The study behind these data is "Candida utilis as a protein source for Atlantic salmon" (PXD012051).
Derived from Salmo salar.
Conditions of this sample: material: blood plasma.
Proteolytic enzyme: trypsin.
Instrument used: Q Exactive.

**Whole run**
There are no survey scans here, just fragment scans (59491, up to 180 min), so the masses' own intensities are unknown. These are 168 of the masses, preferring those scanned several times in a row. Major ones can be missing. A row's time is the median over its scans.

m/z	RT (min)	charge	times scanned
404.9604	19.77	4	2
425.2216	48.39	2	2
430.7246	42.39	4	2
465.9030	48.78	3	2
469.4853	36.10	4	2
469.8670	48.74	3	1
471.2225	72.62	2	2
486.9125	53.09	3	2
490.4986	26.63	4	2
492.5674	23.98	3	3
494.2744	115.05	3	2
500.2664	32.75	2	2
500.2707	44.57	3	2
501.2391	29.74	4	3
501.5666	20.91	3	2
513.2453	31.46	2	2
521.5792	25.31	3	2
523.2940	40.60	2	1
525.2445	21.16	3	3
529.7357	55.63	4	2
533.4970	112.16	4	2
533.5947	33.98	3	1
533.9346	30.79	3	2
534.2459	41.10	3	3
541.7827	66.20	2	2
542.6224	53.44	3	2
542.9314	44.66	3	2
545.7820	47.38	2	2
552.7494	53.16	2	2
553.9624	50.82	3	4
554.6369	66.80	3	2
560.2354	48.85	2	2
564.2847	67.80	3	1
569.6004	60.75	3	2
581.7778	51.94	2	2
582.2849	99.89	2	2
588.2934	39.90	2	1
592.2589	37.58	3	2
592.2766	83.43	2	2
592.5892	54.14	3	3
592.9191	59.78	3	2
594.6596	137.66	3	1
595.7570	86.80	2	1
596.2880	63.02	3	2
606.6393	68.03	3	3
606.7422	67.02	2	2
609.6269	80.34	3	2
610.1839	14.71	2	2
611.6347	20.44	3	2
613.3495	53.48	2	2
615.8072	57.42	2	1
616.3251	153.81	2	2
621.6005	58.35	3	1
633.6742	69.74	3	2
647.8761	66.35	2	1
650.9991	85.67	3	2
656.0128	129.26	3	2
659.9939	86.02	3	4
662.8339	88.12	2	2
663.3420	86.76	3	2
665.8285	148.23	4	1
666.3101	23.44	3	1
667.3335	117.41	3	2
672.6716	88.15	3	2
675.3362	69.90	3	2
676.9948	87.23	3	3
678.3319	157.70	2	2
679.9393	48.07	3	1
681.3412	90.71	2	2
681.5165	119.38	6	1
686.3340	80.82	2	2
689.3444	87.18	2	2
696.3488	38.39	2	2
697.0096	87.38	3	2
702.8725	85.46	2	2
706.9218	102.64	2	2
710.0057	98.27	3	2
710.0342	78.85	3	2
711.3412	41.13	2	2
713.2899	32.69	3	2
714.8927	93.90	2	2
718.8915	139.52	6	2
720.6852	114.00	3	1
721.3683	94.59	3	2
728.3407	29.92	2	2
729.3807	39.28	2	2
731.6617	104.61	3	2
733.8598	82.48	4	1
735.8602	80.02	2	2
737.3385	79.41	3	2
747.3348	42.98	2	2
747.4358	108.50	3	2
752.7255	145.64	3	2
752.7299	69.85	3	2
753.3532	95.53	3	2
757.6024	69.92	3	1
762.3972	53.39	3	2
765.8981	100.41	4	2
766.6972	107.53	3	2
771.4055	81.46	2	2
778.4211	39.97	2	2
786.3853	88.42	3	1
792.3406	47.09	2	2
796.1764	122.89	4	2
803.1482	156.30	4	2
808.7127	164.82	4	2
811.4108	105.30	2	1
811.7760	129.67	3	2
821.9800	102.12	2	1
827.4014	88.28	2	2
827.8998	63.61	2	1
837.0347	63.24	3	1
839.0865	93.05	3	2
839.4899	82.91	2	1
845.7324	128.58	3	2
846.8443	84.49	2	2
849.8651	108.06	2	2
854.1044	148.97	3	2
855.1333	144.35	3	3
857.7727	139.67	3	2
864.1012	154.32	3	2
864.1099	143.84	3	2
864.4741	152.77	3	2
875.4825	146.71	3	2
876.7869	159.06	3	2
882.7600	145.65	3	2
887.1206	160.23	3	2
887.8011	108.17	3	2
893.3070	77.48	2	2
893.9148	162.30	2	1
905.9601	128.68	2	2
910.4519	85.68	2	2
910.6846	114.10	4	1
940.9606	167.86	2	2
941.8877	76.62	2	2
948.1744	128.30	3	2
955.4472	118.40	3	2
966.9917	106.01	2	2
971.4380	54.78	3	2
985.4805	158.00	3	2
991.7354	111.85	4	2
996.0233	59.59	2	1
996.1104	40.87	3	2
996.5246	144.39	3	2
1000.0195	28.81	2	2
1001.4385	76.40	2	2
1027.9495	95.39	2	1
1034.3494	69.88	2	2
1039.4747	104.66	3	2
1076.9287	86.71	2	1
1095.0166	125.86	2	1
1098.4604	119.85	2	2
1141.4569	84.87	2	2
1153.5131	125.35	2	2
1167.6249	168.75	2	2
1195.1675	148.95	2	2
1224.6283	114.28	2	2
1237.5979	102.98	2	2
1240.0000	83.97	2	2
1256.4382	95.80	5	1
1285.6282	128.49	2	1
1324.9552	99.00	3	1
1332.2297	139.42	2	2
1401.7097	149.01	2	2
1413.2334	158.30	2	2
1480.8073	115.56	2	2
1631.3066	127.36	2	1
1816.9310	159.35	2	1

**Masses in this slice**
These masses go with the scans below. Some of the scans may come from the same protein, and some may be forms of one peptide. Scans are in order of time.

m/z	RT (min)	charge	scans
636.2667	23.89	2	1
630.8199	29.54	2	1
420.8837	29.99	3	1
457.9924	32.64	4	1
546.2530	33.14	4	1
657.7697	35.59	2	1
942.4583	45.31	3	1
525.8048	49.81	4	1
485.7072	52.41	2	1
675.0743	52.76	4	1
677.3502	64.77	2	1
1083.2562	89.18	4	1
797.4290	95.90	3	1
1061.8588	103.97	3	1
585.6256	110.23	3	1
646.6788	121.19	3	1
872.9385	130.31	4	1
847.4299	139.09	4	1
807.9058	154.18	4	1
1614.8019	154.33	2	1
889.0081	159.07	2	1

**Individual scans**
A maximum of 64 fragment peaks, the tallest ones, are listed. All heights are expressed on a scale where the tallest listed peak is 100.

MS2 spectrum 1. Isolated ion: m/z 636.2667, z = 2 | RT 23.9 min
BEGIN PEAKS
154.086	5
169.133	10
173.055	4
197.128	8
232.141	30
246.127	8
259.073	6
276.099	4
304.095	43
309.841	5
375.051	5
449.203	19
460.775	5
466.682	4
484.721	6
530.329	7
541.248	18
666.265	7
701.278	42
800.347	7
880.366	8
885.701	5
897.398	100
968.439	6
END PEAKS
Annotation: 232.141 (y2 +GR), 541.248 (y5 +GHD), 701.278 (y6 +C[Carbamidomethyl]), 800.347 (y7 +V), 897.398 (y8 +P), 449.203 (y8++), 968.439 (y9 +A), 484.721 (y9++), 173.055 (b2 +DG), 304.095 (b3 +M), 880.366 (y8-NH3), 276.099 (a3), 169.133 (int PV-CO), 197.128 (int PV), 666.265 (int PVC[Carbamidomethyl]GHD)
Shortlist: {"DGMAPVC[Carbamidomethyl]GHDGR": "near certain"}

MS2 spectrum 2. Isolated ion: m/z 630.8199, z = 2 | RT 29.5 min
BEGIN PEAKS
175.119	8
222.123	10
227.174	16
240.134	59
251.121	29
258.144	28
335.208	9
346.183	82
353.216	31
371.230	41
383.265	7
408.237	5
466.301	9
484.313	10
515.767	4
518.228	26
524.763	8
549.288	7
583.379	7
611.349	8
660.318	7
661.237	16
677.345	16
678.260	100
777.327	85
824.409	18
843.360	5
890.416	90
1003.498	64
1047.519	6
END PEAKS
Annotation: 175.119 (y1 +R), 346.183 (y4 +GGG), 518.228 (y6 +GD), 678.260 (y7 +C[Carbamidomethyl]), 777.327 (y8 +V), 890.416 (y9 +L), 1003.498 (y10 +L), 258.144 (b2 +EK), 371.230 (b3 +L), 484.313 (b4 +L), 583.379 (b5 +V), 661.237 (y7-NH3), 240.134 (b2-H2O), 353.216 (b3-H2O), 466.301 (b4-H2O), 227.174 (int LL)
Shortlist: {"EKLLVC[Carbamidomethyl]GDGGGR": "near certain"}

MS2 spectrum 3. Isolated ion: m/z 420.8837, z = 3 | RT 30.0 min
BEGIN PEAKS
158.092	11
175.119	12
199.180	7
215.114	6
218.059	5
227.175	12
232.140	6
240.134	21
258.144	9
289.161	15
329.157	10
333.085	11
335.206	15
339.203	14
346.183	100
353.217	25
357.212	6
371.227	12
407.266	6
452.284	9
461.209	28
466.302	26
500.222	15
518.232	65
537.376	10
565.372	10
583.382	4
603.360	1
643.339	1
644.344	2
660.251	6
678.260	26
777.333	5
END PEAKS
Same neutral mass as scan 2, in a different charge state and at about the same time. Recurring here: that scan's b2, b3, b5, y1, y4, y6, y7 and y8.
Annotation: 175.119 (y1 +R), 232.140 (y2 +G), 289.161 (y3 +G), 346.183 (y4 +G), 461.209 (y5 +D), 518.232 (y6 +G), 678.260 (y7 +C[Carbamidomethyl]), 777.333 (y8 +V), 258.144 (b2 +EK), 371.227 (b3 +L), 583.382 (b5 +LV), 158.092 (y1-NH3), 215.114 (y2-NH3), 329.157 (y4-NH3), 500.222 (y6-H2O), 660.251 (y7-H2O), 240.134 (b2-H2O), 353.217 (b3-H2O), 466.302 (b4-H2O), 565.372 (b5-H2O), 199.180 (int LL-CO), 218.059 (int C[Carbamidomethyl]G), 227.175 (int LL), 333.085 (int C[Carbamidomethyl]GD)
Shortlist: {"EKLLVC[Carbamidomethyl]GDGGGR": "near certain"}

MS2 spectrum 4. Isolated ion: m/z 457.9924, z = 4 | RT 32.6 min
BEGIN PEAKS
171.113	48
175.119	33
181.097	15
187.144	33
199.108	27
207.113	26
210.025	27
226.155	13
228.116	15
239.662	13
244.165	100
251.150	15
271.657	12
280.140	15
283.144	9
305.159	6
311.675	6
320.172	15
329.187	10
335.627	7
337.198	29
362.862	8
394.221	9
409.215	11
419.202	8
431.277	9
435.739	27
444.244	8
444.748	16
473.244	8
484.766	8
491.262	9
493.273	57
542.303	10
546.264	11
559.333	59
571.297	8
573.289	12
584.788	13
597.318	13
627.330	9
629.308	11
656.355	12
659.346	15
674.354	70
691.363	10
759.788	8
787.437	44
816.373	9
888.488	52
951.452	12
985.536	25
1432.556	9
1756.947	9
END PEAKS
Annotation: 431.277 (y3 +QRK), 559.333 (y4 +Q), 674.354 (y5 +D), 787.437 (y6 +L), 394.221 (y6++), 888.488 (y7 +T), 444.748 (y7++), 985.536 (y8 +P), 493.273 (y8++), 329.187 (y8+++), 573.289 (y9++ +C[Carbamidomethyl]), 337.198 (b3 +KAH), 542.303 (y4-NH3), 271.657 (y4-NH3++), 656.355 (y5-H2O), 435.739 (y7-H2O++), 484.766 (y8-NH3++), 320.172 (b3-NH3), 171.113 (int PT-CO), 181.097 (int PT-H2O), 199.108 (int PT), 251.150 (int HI)
Shortlist: {"KAHISFC[Carbamidomethyl]PTLDQQRK": "near certain"}

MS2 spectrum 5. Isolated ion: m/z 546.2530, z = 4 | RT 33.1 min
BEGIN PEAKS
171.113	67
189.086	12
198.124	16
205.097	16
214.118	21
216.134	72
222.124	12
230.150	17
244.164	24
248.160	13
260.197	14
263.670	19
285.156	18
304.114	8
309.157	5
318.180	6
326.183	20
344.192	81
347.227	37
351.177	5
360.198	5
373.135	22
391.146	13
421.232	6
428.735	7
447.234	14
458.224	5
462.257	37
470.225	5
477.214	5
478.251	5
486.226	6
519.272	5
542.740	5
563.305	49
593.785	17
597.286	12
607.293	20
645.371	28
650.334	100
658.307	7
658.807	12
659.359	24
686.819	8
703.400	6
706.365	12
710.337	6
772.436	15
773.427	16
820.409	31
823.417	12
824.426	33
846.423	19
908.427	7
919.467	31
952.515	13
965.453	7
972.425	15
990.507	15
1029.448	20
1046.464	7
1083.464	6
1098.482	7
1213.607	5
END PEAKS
Annotation: 260.197 (y2 +IK), 347.227 (y3 +S), 462.257 (y4 +D), 563.305 (y5 +T), 650.334 (y6 +S), 216.134 (b2 +SK), 344.192 (b3 +Q), 309.157 (b8+++), 593.785 (b11++ +FGG), 658.307 (b12++ +E), 686.819 (b13++ +G), 198.124 (b2-H2O), 326.183 (b3-H2O), 908.427 (b8-NH3), 189.086 (int ST), 205.097 (int FG), 304.114 (int STD), 391.146 (int STDS)
Shortlist: {"SKQPIM[Oxidation]SHFGGEGC[Carbamidomethyl]STDSIK": "near certain"}

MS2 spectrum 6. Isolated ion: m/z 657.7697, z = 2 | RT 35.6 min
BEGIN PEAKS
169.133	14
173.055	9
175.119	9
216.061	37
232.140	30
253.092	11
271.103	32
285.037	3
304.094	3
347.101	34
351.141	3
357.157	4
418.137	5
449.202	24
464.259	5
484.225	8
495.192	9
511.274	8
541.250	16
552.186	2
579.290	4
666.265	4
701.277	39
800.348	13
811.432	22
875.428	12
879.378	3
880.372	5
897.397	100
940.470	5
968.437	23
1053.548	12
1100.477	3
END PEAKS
Against scan 1, this peptide measures about 43.01 Da heavier. The peaks in common include scan 1's y2, y5, y6, y7, y8, y8++ and y9. Shifted by that mass: that scan's b2 to 216.061, b3 to 347.101.
Annotation: 175.119 (y1 +R), 232.140 (y2 +G), 484.225 (y4 +HD), 541.250 (y5 +G), 701.277 (y6 +C[Carbamidomethyl]), 351.141 (y6++), 800.348 (y7 +V), 897.397 (y8 +P), 449.202 (y8++), 968.437 (y9 +A), 216.061 (b2 +[Carbamyl]-DG), 347.101 (b3 +M), 418.137 (b4 +A), 880.372 (y8-NH3), 173.055 (int DG), 253.092 (int HD), 357.157 (int PVC[Carbamidomethyl]), 666.265 (int PVC[Carbamidomethyl]GHD)
Shortlist: {"[Carbamyl]-DGMAPVC[Carbamidomethyl]GHDGR": "very likely"}

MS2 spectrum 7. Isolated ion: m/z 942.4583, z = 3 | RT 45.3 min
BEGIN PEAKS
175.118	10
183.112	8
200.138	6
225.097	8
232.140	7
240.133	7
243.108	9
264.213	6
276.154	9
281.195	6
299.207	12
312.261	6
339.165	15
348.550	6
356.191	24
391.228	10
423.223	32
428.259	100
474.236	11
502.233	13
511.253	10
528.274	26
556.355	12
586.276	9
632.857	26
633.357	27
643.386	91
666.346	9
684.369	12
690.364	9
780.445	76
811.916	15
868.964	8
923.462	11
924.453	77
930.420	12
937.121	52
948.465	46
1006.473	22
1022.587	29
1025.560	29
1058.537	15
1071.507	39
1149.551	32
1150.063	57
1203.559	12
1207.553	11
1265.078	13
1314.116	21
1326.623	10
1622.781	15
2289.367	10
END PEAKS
Annotation: 175.118 (y1 +R), 232.140 (y2 +G), 428.259 (y4 +PV), 556.355 (y5 +K), 643.386 (y6 +S), 780.445 (y7 +H), 1022.587 (y9 +NK), 632.857 (y11++ +EI), 690.364 (y12++ +D), 811.916 (y15++ +GGE), 948.465 (y17++ +C[Carbamidomethyl]L), 1071.507 (y19++ +MD), 1149.551 (y21++ +GV), 200.138 (b2 +KA), 299.207 (b3 +V), 528.274 (b5 +ND), 684.369 (b7 +GV), 930.420 (b9 +MD), 1203.559 (b11 +C[Carbamidomethyl]L), 183.112 (b2-NH3), 281.195 (b3-H2O), 511.253 (b5-NH3), 666.346 (b7-H2O), 225.097 (int HS), 633.357 (y11++ 13C), 1150.063 (y21++ 13C)
Shortlist: {"KAVNDGVMDC[Carbamidomethyl]LGGEDEINKHSKPVGR": "near certain"}

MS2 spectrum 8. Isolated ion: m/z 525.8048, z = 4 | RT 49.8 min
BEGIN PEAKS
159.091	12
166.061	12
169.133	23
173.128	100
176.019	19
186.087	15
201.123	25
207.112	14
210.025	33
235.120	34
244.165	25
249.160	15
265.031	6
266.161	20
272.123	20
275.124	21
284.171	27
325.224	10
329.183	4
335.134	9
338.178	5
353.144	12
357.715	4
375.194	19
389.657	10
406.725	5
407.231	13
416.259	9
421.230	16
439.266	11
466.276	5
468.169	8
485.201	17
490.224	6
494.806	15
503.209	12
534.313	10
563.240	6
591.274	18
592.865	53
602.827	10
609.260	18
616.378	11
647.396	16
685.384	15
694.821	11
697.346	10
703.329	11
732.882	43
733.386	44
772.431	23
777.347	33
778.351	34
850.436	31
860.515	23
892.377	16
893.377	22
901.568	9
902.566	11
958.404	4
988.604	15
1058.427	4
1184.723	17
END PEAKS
Annotation: 284.171 (y2 +HK), 421.230 (y3 +H), 534.313 (y4 +I), 647.396 (y5 +I), 860.515 (y7 +NV), 988.604 (y8 +K), 494.806 (y8++), 1184.723 (y10 +PV), 592.865 (y10++), 201.123 (b2 +TV), 329.183 (b3 +Q), 703.329 (b7), 266.161 (y2-H2O), 173.128 (a2), 325.224 (int PVK), 439.266 (int PVKN)
Shortlist: {"TVQGTTDIVPVKNVIIHHK as its M+1 isotope": "near certain"}

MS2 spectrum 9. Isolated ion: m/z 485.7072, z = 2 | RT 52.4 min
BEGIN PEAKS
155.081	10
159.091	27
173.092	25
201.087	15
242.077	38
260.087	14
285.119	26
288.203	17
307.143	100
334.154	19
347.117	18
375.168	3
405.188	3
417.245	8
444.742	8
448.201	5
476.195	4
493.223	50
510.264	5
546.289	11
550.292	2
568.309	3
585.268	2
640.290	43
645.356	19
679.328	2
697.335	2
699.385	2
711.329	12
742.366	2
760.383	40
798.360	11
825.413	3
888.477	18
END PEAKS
Annotation: 307.143 (y2 +C[Carbamidomethyl]K), 493.223 (y3 +W), 640.290 (y4 +F), 711.329 (y5 +A), 798.360 (y6 +S), 260.087 (b3 +GDS), 476.195 (y3-NH3), 242.077 (b3-H2O), 334.154 (int FW), 347.117 (int WC[Carbamidomethyl]), 405.188 (int AFW), 159.091 (Imm-W)
Shortlist: {"GDSAFWC[Carbamidomethyl]K": "near certain"}

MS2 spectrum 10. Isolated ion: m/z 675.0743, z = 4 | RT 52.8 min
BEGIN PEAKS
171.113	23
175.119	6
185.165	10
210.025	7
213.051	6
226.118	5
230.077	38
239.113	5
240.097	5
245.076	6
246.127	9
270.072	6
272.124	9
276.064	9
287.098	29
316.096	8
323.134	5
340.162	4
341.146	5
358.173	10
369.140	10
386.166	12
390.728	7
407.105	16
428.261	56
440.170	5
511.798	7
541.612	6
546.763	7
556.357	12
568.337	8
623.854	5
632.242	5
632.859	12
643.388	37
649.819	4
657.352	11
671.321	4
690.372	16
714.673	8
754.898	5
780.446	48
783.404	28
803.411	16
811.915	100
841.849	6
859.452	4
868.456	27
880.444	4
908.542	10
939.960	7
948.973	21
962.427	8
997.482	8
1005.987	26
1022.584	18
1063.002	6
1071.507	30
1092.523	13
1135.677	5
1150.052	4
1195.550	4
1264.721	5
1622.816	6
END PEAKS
Compared with scan 7, this peptide measures about 128.08 Da lighter. Shared peaks include that scan's y5, y6, y7, y9, y11++, y12++, y15++ and y19++.
Annotation: 175.119 (y1 +R), 428.261 (y4 +PVG), 556.357 (y5 +K), 643.388 (y6 +S), 780.446 (y7 +H), 390.728 (y7++), 908.542 (y8 +K), 1022.584 (y9 +N), 511.798 (y9++), 1135.677 (y10 +I), 568.337 (y10++), 1264.721 (y11 +E), 632.859 (y11++), 690.372 (y12++ +D), 754.898 (y13++ +E), 783.404 (y14++ +G), 1622.816 (y15 +G), 811.915 (y15++), 541.612 (y15+++), 868.456 (y16++ +L), 1005.987 (y18++ +DC[Carbamidomethyl]), 1071.507 (y19++ +M), 714.673 (y19+++), 171.113 (b2 +AV), 623.854 (y11-H2O++), 859.452 (y16-H2O++), 939.960 (y17-NH3++), 997.482 (y18-NH3++), 1063.002 (y19-NH3++), 230.077 (int ND), 245.076 (int ED), 272.124 (int DGV), 276.064 (int DC[Carbamidomethyl]), 287.098 (int NDG), 386.166 (int VNDG), 407.105 (int MDC[Carbamidomethyl])
Shortlist: {"AVNDGVMDC[Carbamidomethyl]LGGEDEINKHSKPVGR": "near certain"}

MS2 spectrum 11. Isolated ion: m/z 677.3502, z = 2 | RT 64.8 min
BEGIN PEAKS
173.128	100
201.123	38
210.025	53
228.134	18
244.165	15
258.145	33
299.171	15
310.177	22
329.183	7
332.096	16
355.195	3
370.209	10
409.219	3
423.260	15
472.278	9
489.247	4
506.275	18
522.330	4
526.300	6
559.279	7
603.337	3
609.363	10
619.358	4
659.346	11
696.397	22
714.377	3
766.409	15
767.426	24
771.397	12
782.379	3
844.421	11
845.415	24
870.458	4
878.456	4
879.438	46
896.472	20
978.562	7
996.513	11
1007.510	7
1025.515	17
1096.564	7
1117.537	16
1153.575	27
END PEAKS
Annotation: 310.177 (y2 +YK), 423.260 (y3 +L), 522.330 (y4 +V), 609.363 (y5 +S), 696.397 (y6 +S), 767.426 (y7 +A), 896.472 (y8 +E), 1025.515 (y9 +E), 1096.564 (y10 +A), 1153.575 (y11 +G), 201.123 (b2 +SL), 258.145 (b3 +G), 329.183 (b4 +A), 878.456 (y8-H2O), 879.438 (y8-NH3), 1007.510 (y9-H2O), 173.128 (a2)
Shortlist: {"SLGAEEASSVLYK": "near certain"}

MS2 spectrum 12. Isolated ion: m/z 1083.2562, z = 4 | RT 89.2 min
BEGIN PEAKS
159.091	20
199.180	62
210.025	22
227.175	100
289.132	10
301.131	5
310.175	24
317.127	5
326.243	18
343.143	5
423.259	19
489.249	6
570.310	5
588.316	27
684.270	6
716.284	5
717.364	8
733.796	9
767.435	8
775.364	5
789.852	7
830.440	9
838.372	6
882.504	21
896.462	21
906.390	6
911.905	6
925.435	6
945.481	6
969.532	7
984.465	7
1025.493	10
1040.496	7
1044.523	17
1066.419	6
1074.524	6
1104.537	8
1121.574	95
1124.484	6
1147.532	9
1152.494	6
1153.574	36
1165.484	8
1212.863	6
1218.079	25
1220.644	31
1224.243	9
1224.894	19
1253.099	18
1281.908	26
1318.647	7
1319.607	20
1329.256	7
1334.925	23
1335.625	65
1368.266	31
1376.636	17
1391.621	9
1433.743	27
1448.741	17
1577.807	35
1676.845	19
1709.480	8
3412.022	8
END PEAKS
Annotation: 310.175 (y2 +YK), 423.259 (y3 +L), 767.435 (y7), 896.462 (y8 +E), 1153.574 (y11 +GAE), 1253.099 (y24++), 1318.647 (y25++ +M), 227.175 (b2 +LL), 326.243 (b3 +V), 1391.621 (b13), 911.905 (b16++ +WNM), 1577.807 (y15-H2O), 199.180 (a2), 317.127 (int VC[Carbamidomethyl]G), 159.091 (Imm-W)
Shortlist: {"LLVC[Carbamidomethyl]GDGGGREYNWNMAAANVAC[Carbamidomethyl]HDKNSLGAEEASSVLYK as its M+3 isotope": "toss-up", "LLVC[Carbamidomethyl]GDGGGREYNWNMAAANVAC[Carbamidomethyl]HDKN[Deamidated]SLGAEEASSVLYK as its M+2 isotope": "long shot", "LLVC[Carbamidomethyl]GDGGGREYNWNMAAAN[Deamidated]VAC[Carbamidomethyl]HDKNSLGAEEASSVLYK as its M+2 isotope": "long shot"}
The extra dalton could be deamidation or an isotope peak.

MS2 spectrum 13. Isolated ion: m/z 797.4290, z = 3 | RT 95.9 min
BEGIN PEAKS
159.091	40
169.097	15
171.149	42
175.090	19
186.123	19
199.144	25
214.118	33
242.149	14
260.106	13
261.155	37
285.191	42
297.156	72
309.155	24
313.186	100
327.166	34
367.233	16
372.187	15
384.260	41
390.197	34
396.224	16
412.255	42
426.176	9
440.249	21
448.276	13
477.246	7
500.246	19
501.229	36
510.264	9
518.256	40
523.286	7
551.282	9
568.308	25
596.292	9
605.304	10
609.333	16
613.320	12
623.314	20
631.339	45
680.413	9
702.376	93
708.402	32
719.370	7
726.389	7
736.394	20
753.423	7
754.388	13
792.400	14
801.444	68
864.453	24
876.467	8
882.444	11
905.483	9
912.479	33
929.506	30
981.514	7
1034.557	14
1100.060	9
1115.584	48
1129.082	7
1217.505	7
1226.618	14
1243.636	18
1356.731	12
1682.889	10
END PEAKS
Annotation: 261.155 (y3 +GGK), 390.197 (y4 +E), 518.256 (y5 +Q), 631.339 (y6 +I), 702.376 (y7 +A), 801.444 (y8 +V), 929.506 (y9 +Q), 1115.584 (y10 +W), 1243.636 (y11 +Q), 1356.731 (y12 +I), 1682.889 (y15 +PTQ), 199.144 (b2 +VV), 313.186 (b4 +GG), 412.255 (b5 +V), 708.402 (b8 +PAQ), 1034.557 (b11 +PTQ), 186.123 (y2-H2O), 372.187 (y4-H2O), 500.246 (y5-H2O), 501.229 (y5-NH3), 912.479 (y9-NH3), 1226.618 (y11-NH3), 981.514 (y18-NH3++), 171.149 (a2), 285.191 (a4), 384.260 (a5), 169.097 (int PA), 214.118 (int VGG), 242.149 (int QI), 297.156 (int PAQ), 309.155 (int QPT-H2O), 327.166 (int QPT), 396.224 (int VPAQ), 440.249 (int PTQI), 568.308 (int PTQIQ), 623.314 (int PAQPTQ), 754.388 (int PTQIQW), 159.091 (Imm-W)
Shortlist: {"VVGGVPAQPTQIQWQVAIQEGGK": "near certain"}

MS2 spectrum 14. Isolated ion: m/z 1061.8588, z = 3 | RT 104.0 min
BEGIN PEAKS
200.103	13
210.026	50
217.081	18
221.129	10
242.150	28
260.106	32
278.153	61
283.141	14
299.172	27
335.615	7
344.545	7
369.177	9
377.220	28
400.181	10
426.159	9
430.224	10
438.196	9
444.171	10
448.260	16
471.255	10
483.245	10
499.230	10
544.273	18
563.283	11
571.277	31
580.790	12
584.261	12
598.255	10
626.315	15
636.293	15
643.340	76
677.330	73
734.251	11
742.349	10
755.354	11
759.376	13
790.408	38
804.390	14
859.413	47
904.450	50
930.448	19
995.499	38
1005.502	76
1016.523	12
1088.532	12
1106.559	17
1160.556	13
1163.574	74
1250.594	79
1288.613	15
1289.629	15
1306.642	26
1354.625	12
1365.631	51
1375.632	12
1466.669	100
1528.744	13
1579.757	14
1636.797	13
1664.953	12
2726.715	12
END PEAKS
Annotation: 278.153 (y2 +MK), 377.220 (y3 +V), 448.260 (y4 +A), 563.283 (y5 +D), 677.330 (y6 +N), 790.408 (y7 +I), 904.450 (y8 +N), 1005.502 (y9 +T), 1106.559 (y10 +T), 1163.574 (y11 +G), 1250.594 (y12 +S), 1365.631 (y13 +D), 1466.669 (y14 +T), 1579.757 (y15 +I), 1636.797 (y16 +G), 430.224 (b4), 544.273 (b5 +N), 643.340 (b6 +V), 859.413 (b8 +SE), 930.448 (b9 +A), 1306.642 (b12 +QTF), 1088.532 (y10-H2O), 626.315 (b6-NH3), 571.277 (b11-H2O++), 1288.613 (b12-H2O), 200.103 (int AQ), 217.081 (int SE), 242.150 (int IQ), 299.172 (int IQG), 400.181 (int NDAV), 471.255 (int KENV)
Shortlist: {"ATKENVSEAQTFIQGITDSGTTNINDAVMK": "near certain"}

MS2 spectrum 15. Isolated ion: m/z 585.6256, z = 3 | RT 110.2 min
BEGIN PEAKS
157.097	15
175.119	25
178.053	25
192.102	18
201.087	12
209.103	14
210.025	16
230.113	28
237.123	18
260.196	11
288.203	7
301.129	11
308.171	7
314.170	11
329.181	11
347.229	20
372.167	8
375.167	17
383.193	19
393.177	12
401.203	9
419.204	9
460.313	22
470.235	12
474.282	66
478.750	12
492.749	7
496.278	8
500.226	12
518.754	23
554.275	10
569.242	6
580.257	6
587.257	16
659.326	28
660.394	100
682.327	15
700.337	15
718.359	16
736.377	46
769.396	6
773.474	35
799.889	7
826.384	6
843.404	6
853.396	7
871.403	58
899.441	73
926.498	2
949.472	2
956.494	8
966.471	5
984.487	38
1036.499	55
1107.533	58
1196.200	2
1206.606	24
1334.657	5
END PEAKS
Annotation: 175.119 (y1 +R), 288.203 (y2 +I), 474.282 (y3 +W), 736.377 (y5 +FD), 899.441 (y6 +Y), 1036.499 (y7 +H), 518.754 (y7++), 1107.533 (y8 +A), 554.275 (y8++), 1206.606 (y9 +V), 1334.657 (y10 +Q), 718.359 (y11++ +T), 799.889 (y12++ +Y), 157.097 (b2 +GV), 659.326 (y10-NH3++), 209.103 (int AH), 230.113 (int TQ), 301.129 (int HY), 308.171 (int VAH), 329.181 (int TQV), 372.167 (int AHY), 375.167 (int YTQ-H2O), 393.177 (int YTQ)
Shortlist: {"GVYTQVAHYFDWIR": "near certain"}

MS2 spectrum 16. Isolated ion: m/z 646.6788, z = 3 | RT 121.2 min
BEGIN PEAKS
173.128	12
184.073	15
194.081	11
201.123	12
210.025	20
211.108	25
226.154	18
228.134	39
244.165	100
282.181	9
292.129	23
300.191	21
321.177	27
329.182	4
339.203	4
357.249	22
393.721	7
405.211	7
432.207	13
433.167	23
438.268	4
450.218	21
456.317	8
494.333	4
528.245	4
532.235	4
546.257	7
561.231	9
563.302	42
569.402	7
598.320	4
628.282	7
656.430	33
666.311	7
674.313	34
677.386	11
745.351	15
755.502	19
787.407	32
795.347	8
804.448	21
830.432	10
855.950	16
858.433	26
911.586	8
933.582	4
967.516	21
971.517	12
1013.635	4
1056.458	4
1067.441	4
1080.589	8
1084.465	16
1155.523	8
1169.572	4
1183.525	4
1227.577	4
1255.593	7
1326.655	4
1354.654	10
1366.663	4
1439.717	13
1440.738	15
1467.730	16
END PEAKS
Annotation: 244.165 (y2 +PK), 357.249 (y3 +L), 456.317 (y4 +V), 569.402 (y5 +I), 656.430 (y6 +S), 755.502 (y7 +V), 911.586 (y9 +GV), 855.950 (y16++), 228.134 (b2 +VQ), 329.182 (b3 +T), 666.311 (b6 +SID[Cation:Na]), 795.347 (b7 +E), 1084.465 (b10 +MTG), 1183.525 (b11 +V), 226.154 (y2-H2O), 211.108 (b2-NH3), 1056.458 (a10), 1155.523 (a11), 282.181 (int VSI-H2O), 300.191 (int VSI)
Shortlist: {"VQTSIDEMTGVVSIVLPK + a sodium ion in place of a proton (+21.982 Da) (site open)": "very likely"}

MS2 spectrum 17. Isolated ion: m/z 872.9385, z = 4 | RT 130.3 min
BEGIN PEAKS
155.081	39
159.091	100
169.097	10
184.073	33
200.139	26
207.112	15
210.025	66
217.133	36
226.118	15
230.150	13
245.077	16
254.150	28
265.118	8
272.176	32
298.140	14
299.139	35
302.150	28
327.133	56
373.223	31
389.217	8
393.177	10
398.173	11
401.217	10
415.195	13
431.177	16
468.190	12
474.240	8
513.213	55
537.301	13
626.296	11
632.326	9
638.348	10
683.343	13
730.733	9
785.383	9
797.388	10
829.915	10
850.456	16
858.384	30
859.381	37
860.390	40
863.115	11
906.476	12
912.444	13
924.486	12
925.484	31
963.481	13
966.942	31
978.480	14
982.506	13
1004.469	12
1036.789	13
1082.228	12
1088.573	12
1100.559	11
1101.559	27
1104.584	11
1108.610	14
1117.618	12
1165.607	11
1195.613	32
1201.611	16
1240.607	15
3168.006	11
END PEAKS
Annotation: 537.301 (y4), 638.348 (y5 +T), 925.484 (y8 +STV), 302.150 (b3 +FPG), 401.217 (b4 +V), 963.481 (b9), 1100.559 (b10 +H), 217.133 (a2), 373.223 (a4), 159.091 (Imm-W), 1101.559 (b10 13C)
Shortlist: {"FPGVYTQVAHYFDWIRTHTGWSTVTKYNL as its M+1 isotope": "very likely"}

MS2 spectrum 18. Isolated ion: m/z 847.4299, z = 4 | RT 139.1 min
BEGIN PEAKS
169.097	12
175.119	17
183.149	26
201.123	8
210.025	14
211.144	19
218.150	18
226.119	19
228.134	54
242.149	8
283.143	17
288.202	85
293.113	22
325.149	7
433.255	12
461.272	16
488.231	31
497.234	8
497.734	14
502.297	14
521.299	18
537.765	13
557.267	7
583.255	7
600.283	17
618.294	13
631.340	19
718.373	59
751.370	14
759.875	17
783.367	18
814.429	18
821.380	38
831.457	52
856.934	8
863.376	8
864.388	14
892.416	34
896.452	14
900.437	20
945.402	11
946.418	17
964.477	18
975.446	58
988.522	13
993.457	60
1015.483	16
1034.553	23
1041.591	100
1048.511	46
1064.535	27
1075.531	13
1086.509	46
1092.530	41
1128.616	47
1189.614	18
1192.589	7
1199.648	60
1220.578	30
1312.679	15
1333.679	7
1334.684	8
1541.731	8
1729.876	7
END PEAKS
Annotation: 175.119 (y1 +R), 288.202 (y2 +L), 502.297 (y4 +VD), 631.340 (y5 +E), 718.373 (y6 +S), 831.457 (y7 +L), 1041.591 (y9 +PL), 521.299 (y9++), 1128.616 (y10 +S), 1199.648 (y11 +A), 433.255 (b3 +RIY), 821.380 (b7), 892.416 (b8 +A), 993.457 (b9 +T), 497.234 (b9++), 1092.530 (b10 +V), 1220.578 (b11 +Q), 1333.679 (b12 +L), 759.875 (b14++ +QG), 814.429 (y7-NH3), 975.446 (b9-H2O), 488.231 (b9-H2O++), 537.765 (b10-H2O++), 751.370 (b14-NH3++), 1064.535 (a10), 1192.589 (a11), 183.149 (int PL-CO), 201.123 (int TV), 211.144 (int PL), 228.134 (int VQ), 242.149 (int QL), 293.113 (int YE), 497.734 (b9++ 13C), 1334.684 (b12 13C)
Shortlist: {"RIYEGSDATVQLQGFYEEVASPLLSEVDLR as its M+2 isotope": "near certain"}

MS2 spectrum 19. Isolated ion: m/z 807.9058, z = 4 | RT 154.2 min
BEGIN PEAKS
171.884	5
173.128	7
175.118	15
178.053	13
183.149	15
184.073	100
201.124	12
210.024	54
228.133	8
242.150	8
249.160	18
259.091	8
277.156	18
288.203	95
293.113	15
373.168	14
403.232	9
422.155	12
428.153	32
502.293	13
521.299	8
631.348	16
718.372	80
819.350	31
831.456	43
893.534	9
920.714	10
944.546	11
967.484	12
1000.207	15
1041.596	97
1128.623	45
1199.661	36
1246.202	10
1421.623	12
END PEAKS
Annotation: 175.118 (y1 +R), 288.203 (y2 +L), 403.232 (y3 +D), 502.293 (y4 +V), 631.348 (y5 +E), 718.372 (y6 +S), 831.456 (y7 +L), 944.546 (y8 +L), 1041.596 (y9 +P), 521.299 (y9++), 1128.623 (y10 +S), 1199.661 (y11 +A), 277.156 (b2 +IY), 819.350 (b8-H2O), 249.160 (a2), 173.128 (int TV-CO), 201.124 (int TV), 228.133 (int VQ), 242.150 (int QL), 259.091 (int EE), 293.113 (int YE), 422.155 (int YEE)
Shortlist: {"IYEGSDATVQLQGFYEEVASPLLSEVDLR": "very likely"}

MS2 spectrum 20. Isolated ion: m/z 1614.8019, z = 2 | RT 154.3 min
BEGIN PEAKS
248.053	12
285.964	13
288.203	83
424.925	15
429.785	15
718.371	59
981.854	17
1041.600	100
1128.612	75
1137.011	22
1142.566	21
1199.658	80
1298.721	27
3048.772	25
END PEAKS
Same neutral mass as scan 19, in a different charge state and at about the same time. Shared peaks include scan 19's y2, y6, y9, y10 and y11.
Annotation: 288.203 (y2 +LR), 718.371 (y6), 1041.600 (y9 +PLL), 1128.612 (y10 +S), 1199.658 (y11 +A), 1298.721 (y12 +V)
Shortlist: {"IYEGSDATVQLQGFYEEVASPLLSEVDLR": "toss-up"}

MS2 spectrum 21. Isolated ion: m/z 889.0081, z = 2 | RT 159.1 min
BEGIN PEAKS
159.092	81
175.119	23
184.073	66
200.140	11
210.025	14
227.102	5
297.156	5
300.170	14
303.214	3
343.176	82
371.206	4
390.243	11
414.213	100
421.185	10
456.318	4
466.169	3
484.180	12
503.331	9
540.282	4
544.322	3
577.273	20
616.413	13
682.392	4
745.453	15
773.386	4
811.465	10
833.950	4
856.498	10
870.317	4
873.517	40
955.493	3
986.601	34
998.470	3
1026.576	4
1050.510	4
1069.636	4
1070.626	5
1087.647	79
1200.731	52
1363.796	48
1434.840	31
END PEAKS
Annotation: 175.119 (y1 +R), 303.214 (y2 +K), 390.243 (y3 +S), 503.331 (y4 +L), 616.413 (y5 +L), 745.453 (y6 +E), 873.517 (y7 +Q), 986.601 (y8 +I), 1087.647 (y9 +T), 544.322 (y9++), 1200.731 (y10 +L), 1363.796 (y11 +Y), 682.392 (y11++), 1434.840 (y12 +A), 343.176 (b2 +[Carbamyl]-LW), 414.213 (b3 +A), 577.273 (b4 +Y), 856.498 (y7-NH3), 1069.636 (y9-H2O), 1070.626 (y9-NH3), 773.386 (b6-H2O), 421.185 (int WAY), 159.092 (Imm-W)
Shortlist: {"[Carbamyl]-LWAYLTIQELLSKR": "very likely"}

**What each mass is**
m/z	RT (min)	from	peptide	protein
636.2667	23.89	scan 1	DGMAPVC[Carbamidomethyl]GHDGR	cfi
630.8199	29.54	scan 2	EKLLVC[Carbamidomethyl]GDGGGR	cfi
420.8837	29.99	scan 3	EKLLVC[Carbamidomethyl]GDGGGR	cfi
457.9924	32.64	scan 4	KAHISFC[Carbamidomethyl]PTLDQQRK	Inter-alpha-trypsin inhibitor heavy chain H3 (A0A1S3P3C8)
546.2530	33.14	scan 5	SKQPIM[Oxidation]SHFGGEGC[Carbamidomethyl]STDSIK	cfi
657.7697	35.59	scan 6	[Carbamyl]-DGMAPVC[Carbamidomethyl]GHDGR	cfi
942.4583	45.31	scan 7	KAVNDGVMDC[Carbamidomethyl]LGGEDEINKHSKPVGR	cfi
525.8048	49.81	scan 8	TVQGTTDIVPVKNVIIHHK as its M+1 isotope	cfi
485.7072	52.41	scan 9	GDSAFWC[Carbamidomethyl]K	cfi
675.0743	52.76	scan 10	AVNDGVMDC[Carbamidomethyl]LGGEDEINKHSKPVGR	cfi
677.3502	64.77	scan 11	SLGAEEASSVLYK	cfi
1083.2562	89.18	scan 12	LLVC[Carbamidomethyl]GDGGGREYNWNMAAANVAC[Carbamidomethyl]HDKNSLGAEEASSVLYK as its M+3 isotope (uncertain)	cfi
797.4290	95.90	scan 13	VVGGVPAQPTQIQWQVAIQEGGK	cfi
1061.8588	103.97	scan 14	ATKENVSEAQTFIQGITDSGTTNINDAVMK	Inter-alpha-trypsin inhibitor heavy chain H3 (A0A1S3P3C8)
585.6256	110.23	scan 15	GVYTQVAHYFDWIR	cfi
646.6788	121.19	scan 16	VQTSIDEMTGVVSIVLPK + a sodium ion in place of a proton (+21.982 Da) (site open)	cfi
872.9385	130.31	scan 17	FPGVYTQVAHYFDWIRTHTGWSTVTKYNL as its M+1 isotope	cfi
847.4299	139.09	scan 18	RIYEGSDATVQLQGFYEEVASPLLSEVDLR as its M+2 isotope	Inter-alpha-trypsin inhibitor heavy chain H3 (A0A1S3P3C8)
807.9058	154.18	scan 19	IYEGSDATVQLQGFYEEVASPLLSEVDLR	Inter-alpha-trypsin inhibitor heavy chain H3 (A0A1S3P3C8)
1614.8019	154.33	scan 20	IYEGSDATVQLQGFYEEVASPLLSEVDLR (uncertain)	Inter-alpha-trypsin inhibitor heavy chain H3 (A0A1S3P3C8), if the peptide is right
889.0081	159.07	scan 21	[Carbamyl]-LWAYLTIQELLSKR	Inter-alpha-trypsin inhibitor heavy chain H3 (A0A1S3P3C8)

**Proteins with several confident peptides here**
- Scans 1, 2, 3, 5, 6, 7, 8, 9, 10, 11, 12, 13, 15, 16 and 17: 13 peptides of LOW QUALITY PROTEIN: complement factor I (cfi, A0ABM3EF61). These scans cover residues 147-158, 173-210, 219-260, 350-357, 365-390, 445-467, 505-523 and 659-687 of its 687 residues.
- Scans 4, 14, 18, 19 and 21: 5 peptides of Inter-alpha-trypsin inhibitor heavy chain H3 (LOC106582936, A0A1S3P3C8). These scans cover residues 230-244, 349-378, 459-488 and 567-580 of its 910 residues. Scan 20 may belong here too.